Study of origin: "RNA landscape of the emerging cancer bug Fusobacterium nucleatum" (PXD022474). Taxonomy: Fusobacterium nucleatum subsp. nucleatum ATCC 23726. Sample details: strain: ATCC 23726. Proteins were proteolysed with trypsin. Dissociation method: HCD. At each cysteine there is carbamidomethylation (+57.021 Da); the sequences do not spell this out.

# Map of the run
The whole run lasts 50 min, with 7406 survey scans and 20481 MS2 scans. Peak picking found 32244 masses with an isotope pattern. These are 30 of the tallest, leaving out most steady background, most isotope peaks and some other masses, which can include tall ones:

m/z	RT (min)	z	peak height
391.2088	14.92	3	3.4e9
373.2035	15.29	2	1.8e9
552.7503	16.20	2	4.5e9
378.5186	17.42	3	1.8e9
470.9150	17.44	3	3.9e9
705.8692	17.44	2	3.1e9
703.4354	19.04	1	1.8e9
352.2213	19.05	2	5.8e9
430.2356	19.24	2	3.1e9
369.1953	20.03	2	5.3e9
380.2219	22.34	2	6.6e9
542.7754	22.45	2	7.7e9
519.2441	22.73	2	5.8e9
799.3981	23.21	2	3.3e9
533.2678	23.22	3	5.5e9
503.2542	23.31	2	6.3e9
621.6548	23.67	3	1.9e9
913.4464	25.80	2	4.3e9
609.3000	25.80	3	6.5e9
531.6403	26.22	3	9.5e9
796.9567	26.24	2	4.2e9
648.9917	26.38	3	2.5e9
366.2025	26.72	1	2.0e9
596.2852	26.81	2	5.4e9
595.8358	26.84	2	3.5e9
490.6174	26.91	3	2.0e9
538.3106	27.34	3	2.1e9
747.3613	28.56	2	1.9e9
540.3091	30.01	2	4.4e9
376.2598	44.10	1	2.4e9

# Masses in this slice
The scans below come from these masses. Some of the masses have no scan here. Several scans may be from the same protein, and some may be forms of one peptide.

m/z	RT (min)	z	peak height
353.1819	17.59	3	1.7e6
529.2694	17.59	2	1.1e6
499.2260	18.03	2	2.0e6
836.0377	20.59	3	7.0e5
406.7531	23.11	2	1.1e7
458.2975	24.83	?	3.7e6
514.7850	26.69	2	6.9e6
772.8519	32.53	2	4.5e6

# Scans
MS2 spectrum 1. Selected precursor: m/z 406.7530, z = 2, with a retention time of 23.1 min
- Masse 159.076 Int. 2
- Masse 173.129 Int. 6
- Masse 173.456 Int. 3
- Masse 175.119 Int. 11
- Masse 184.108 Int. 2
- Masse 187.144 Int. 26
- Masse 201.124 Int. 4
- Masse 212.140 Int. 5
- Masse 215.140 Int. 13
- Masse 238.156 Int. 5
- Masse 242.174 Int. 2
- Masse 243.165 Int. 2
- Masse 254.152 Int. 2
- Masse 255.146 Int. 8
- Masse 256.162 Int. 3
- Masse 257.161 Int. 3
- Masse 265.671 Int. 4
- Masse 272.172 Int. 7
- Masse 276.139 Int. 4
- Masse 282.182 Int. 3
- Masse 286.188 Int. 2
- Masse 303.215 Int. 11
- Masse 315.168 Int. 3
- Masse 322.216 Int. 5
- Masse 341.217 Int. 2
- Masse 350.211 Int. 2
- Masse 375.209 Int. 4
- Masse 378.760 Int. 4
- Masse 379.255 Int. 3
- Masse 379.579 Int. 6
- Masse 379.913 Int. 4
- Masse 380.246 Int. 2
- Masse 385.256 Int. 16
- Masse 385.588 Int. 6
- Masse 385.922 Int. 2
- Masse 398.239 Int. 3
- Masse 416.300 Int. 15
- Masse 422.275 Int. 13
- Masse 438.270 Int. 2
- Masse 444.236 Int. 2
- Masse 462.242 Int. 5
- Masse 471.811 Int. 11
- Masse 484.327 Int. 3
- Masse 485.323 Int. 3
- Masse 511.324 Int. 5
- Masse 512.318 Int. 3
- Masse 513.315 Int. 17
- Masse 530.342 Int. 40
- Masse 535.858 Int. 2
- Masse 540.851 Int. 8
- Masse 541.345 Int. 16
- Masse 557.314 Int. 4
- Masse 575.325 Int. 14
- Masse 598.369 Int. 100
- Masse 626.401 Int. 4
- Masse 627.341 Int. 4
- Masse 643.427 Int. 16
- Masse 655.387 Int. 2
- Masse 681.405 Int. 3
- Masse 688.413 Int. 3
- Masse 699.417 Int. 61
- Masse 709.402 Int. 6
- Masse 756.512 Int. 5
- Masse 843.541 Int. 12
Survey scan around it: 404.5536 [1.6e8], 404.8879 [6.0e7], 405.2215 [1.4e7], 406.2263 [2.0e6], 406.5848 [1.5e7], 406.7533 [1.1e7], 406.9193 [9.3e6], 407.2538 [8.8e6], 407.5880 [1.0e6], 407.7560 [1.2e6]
Assigned peaks:
m/z 175.119: y1
m/z 272.172: y2
m/z 385.256: y3
m/z 484.327: y4
m/z 598.369: y6
m/z 699.417: y7
m/z 350.211: y7^2
m/z 215.140: b2
m/z 255.146: y2-NH3
m/z 681.405: y7-H2O
m/z 254.152: b3-H2O
m/z 187.144: a2
m/z 398.239: prec-NH3^2
m/z 159.076: internal TG
m/z 315.168: internal TGGV
Proposed sequence: ITGGVIPR
How sure: 99%
Runners-up: n/a
Source protein: Elongation factor G (fusA, Q8R602)

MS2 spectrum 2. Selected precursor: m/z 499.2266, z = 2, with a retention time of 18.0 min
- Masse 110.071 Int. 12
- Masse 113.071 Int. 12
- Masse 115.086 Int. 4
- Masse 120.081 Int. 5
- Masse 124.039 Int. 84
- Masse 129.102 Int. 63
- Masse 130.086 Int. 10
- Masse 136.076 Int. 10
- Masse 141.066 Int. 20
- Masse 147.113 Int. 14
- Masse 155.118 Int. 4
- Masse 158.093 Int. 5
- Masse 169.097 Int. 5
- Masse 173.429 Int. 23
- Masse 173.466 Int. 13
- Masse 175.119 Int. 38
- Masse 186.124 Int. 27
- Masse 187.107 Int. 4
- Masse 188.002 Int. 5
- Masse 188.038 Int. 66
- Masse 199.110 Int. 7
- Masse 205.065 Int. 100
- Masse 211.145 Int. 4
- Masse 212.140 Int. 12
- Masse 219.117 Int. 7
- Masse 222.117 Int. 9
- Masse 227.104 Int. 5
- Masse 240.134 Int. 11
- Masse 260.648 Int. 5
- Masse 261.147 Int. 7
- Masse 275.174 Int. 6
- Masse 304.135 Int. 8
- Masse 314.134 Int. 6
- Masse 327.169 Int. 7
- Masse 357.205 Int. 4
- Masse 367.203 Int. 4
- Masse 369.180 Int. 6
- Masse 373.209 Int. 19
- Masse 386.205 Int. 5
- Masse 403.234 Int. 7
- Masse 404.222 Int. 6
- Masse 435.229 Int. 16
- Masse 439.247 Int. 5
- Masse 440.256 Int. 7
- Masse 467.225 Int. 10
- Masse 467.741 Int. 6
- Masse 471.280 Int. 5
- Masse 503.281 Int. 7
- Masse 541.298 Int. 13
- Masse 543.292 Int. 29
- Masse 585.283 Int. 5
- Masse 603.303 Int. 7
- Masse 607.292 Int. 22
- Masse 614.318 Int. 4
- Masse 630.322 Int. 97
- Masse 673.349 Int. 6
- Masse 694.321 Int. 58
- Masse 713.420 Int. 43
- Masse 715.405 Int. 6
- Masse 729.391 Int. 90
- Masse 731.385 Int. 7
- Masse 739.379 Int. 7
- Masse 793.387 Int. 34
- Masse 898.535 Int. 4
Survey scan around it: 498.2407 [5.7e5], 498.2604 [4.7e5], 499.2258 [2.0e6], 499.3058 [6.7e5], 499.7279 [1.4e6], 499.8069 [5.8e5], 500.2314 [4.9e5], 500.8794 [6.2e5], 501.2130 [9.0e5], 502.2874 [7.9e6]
Assigned peaks:
m/z 175.119: y1
m/z 403.234: y3
m/z 607.292: y5
m/z 694.321: y6
m/z 793.387: y7
m/z 205.065: b2
m/z 304.135: b3
m/z 158.093: y1-NH3
m/z 386.205: y3-NH3
m/z 543.292: y5-CH4SO
m/z 630.322: y6-CH4SO
m/z 729.391: y7-CH4SO
m/z 141.066: b2-CH4SO
m/z 240.134: b3-CH4SO
m/z 327.169: b4-CH4SO
m/z 467.225: prec-CH4SO^2
Proposed sequence: GM[+15.9949]VSGM[+15.9949]IDR
How sure: 99%
Runners-up: n/a
Source protein: Elongation factor G (fusA, Q8R602)

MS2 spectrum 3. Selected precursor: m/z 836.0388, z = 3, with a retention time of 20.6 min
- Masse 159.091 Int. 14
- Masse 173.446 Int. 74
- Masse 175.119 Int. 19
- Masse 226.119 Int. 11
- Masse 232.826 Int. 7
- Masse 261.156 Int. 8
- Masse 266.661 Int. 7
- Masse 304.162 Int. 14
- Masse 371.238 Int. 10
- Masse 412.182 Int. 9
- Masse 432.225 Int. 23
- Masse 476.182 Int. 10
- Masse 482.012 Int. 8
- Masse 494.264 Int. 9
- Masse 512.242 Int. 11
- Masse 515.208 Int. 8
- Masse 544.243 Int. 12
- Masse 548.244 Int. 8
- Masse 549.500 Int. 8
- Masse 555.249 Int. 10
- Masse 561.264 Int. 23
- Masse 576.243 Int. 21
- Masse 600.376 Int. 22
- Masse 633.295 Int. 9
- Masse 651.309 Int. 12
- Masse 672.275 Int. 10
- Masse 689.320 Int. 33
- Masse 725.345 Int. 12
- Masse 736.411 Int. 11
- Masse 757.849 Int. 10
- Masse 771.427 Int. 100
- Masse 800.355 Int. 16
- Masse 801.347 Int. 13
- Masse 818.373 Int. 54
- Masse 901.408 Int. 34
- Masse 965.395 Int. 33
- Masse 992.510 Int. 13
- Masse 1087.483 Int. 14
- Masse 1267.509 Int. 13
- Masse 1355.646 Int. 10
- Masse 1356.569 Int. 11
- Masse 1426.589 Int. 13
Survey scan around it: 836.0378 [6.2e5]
Assigned peaks:
m/z 175.119: y1
m/z 304.162: y2
m/z 432.225: y3
m/z 561.264: y4
m/z 689.320: y5
m/z 818.373: y6
m/z 965.395: y7
m/z 576.243: y8^2
m/z 736.411: b6
m/z 992.510: b9
m/z 1355.646: b12
m/z 544.243: y4-NH3
m/z 800.355: y6-H2O
m/z 801.347: y6-NH3
m/z 901.408: y7-CH4SO
m/z 1087.483: y8-CH4SO
m/z 515.208: internal EQEQ
m/z 159.091: W immonium
Proposed sequence: LKEVHEGQATM[+15.9949]DWM[+15.9949]EQEQER
How sure: 99%
Runners-up: n/a
Source protein: Elongation factor G (fusA, Q8R602)

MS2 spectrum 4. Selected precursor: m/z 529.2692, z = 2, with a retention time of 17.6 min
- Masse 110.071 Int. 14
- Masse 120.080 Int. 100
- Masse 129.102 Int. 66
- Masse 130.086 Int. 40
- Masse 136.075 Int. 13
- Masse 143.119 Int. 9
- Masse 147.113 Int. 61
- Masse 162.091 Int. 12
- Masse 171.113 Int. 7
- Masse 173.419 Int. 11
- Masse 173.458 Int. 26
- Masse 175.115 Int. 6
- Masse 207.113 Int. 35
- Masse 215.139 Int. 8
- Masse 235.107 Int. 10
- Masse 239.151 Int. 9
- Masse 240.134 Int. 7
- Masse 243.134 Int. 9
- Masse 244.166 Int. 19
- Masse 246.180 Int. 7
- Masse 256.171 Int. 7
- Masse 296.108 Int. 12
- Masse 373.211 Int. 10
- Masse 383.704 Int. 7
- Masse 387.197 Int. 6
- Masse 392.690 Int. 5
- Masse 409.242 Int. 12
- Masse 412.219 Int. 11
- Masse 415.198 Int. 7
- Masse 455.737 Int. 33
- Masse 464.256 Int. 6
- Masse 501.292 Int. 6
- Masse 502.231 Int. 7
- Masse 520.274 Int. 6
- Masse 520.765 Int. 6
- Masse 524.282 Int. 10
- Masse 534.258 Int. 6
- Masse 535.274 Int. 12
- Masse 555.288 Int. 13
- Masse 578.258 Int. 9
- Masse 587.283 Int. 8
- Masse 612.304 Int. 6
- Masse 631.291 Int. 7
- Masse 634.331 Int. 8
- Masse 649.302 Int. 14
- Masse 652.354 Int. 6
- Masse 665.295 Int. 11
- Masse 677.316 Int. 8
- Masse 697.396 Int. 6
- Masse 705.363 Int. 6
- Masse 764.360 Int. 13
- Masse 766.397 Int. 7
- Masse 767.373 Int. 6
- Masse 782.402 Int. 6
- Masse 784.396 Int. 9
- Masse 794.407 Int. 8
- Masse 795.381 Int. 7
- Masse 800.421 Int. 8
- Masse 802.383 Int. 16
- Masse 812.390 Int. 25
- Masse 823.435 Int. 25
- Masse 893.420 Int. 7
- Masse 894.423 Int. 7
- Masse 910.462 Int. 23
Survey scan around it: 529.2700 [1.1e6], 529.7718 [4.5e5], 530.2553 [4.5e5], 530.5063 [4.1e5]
Assigned peaks:
m/z 147.113: y1
m/z 246.180: y2
m/z 409.242: y3
m/z 524.282: y4
m/z 652.354: y5
m/z 766.397: y6
m/z 383.704: y6^2
m/z 823.435: y7
m/z 412.219: y7^2
m/z 910.462: y8
m/z 455.737: y8^2
m/z 235.107: b2
m/z 534.258: b5
m/z 649.302: b6
m/z 129.102: y1-H2O
m/z 130.086: y1-NH3
m/z 631.291: b6-H2O
m/z 893.420: b8-H2O
m/z 207.113: a2
m/z 520.274: prec-H2O^2
m/z 520.765: prec-NH3^2
m/z 387.197: internal SGNK
m/z 120.080: F immonium
m/z 136.075: Y immonium
m/z 894.423: b8-H2O 13C
Proposed sequence: FSGNKDYVK
How sure: 99%
Runners-up: n/a
Source protein: Ser/Thr phosphatase family protein (sbcD, D5RFU6)

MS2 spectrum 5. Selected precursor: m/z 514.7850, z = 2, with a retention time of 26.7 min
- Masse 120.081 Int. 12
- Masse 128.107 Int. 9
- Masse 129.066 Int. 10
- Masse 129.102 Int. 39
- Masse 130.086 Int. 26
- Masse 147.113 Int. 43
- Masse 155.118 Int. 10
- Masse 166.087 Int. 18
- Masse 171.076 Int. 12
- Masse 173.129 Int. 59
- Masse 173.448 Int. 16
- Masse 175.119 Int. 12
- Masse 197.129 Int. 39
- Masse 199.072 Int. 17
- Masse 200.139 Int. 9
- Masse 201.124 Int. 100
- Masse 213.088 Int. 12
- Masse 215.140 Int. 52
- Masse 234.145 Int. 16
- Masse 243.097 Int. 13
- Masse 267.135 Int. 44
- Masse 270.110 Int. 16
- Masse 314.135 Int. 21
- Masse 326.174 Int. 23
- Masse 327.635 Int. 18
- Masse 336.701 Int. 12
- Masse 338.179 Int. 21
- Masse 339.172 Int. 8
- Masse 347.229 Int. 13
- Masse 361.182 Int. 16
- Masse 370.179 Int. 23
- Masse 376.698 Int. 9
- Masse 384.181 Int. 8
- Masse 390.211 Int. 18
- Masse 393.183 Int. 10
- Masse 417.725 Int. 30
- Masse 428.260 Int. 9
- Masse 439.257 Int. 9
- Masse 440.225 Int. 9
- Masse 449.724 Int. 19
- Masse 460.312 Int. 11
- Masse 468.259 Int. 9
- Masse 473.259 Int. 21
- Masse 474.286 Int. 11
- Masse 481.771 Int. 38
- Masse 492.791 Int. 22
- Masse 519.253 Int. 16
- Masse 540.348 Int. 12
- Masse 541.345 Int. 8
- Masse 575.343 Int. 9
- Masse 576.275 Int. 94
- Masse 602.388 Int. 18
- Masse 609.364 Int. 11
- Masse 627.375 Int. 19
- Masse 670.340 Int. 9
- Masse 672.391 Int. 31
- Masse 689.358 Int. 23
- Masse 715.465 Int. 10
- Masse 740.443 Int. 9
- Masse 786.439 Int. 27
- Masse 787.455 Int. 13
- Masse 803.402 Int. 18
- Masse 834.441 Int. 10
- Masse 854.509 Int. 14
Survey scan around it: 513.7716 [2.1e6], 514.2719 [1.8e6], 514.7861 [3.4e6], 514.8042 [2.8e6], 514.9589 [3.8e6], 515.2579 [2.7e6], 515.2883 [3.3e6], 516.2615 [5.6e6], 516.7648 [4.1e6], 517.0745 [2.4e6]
Assigned peaks:
m/z 147.113: y1
m/z 234.145: y2
m/z 347.229: y3
m/z 460.312: y4
m/z 575.343: y5
m/z 672.391: y6
m/z 336.701: y6^2
m/z 786.439: y7
m/z 129.102: y1-H2O
m/z 130.086: y1-NH3
m/z 339.172: b3-H2O
m/z 215.140: a2
Proposed sequence: EINPDILSK
How sure: 98%
Runners-up: n/a
Source protein: Ser/Thr phosphatase family protein (sbcD, D5RFU6)

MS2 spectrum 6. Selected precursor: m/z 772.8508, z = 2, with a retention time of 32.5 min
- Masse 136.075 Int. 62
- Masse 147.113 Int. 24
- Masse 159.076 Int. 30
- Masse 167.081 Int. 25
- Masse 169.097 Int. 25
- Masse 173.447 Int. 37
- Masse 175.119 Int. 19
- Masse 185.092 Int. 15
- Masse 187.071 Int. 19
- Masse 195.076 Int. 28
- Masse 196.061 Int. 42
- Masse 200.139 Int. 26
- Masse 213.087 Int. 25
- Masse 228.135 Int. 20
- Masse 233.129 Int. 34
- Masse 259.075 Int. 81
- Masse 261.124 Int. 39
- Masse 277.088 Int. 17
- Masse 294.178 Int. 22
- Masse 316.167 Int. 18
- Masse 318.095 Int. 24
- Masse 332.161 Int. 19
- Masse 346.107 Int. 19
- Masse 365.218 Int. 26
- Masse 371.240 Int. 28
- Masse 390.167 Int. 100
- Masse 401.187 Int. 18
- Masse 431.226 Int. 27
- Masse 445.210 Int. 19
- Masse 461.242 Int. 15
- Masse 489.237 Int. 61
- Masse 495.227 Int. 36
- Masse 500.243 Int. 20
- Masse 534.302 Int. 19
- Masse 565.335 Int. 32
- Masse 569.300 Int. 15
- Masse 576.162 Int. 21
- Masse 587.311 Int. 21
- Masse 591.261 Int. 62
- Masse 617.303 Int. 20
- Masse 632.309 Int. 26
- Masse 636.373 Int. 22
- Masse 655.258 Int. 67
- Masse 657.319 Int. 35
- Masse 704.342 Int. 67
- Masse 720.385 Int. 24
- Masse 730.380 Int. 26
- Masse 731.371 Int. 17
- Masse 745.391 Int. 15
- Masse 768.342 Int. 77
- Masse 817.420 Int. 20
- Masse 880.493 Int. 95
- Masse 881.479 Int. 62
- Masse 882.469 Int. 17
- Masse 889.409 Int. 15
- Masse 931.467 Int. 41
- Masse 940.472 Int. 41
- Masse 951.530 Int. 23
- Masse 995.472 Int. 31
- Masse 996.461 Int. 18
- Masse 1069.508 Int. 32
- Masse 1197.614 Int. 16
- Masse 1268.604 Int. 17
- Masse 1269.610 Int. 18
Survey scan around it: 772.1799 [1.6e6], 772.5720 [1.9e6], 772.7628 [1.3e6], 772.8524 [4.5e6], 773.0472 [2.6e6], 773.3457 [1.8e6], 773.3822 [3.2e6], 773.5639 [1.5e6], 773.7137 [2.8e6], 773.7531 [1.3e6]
Assigned peaks:
m/z 147.113: y1
m/z 294.178: y2
m/z 365.218: y3
m/z 565.335: y5
m/z 636.373: y6
m/z 880.493: y8
m/z 951.530: y9
m/z 277.088: b2
m/z 213.087: b2-CH4SO
m/z 259.075: b2-H2O
m/z 346.107: b3-H2O
m/z 576.162: b5-H2O
Proposed sequence: EM[+15.9949]SDDAPFASLAFK
How sure: 99%
Runners-up: n/a
Source protein: a variant or close relative of Elongation factor G (fusA, Q8R602)

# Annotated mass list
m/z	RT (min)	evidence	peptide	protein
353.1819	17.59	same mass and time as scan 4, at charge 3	FSGNKDYVK	sbcD
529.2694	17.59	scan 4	FSGNKDYVK	sbcD
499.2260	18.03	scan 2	GM[+15.9949]VSGM[+15.9949]IDR	fusA
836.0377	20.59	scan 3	LKEVHEGQATM[+15.9949]DWM[+15.9949]EQEQER	fusA
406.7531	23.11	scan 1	ITGGVIPR	fusA
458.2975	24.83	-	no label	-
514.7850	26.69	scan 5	EINPDILSK	sbcD
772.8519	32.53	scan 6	EM[+15.9949]SDDAPFASLAFK	a variant or close relative of fusA

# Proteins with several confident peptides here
- Scans 1, 2, 3 and 6: 4 peptides of Elongation factor G (fusA, Q8R602) or of its close relatives.
- Scans 4 and 5: 2 peptides of Ser/Thr phosphatase family protein (sbcD, D5RFU6). These scans cover residues 15-23 and 59-67 of its 388 residues.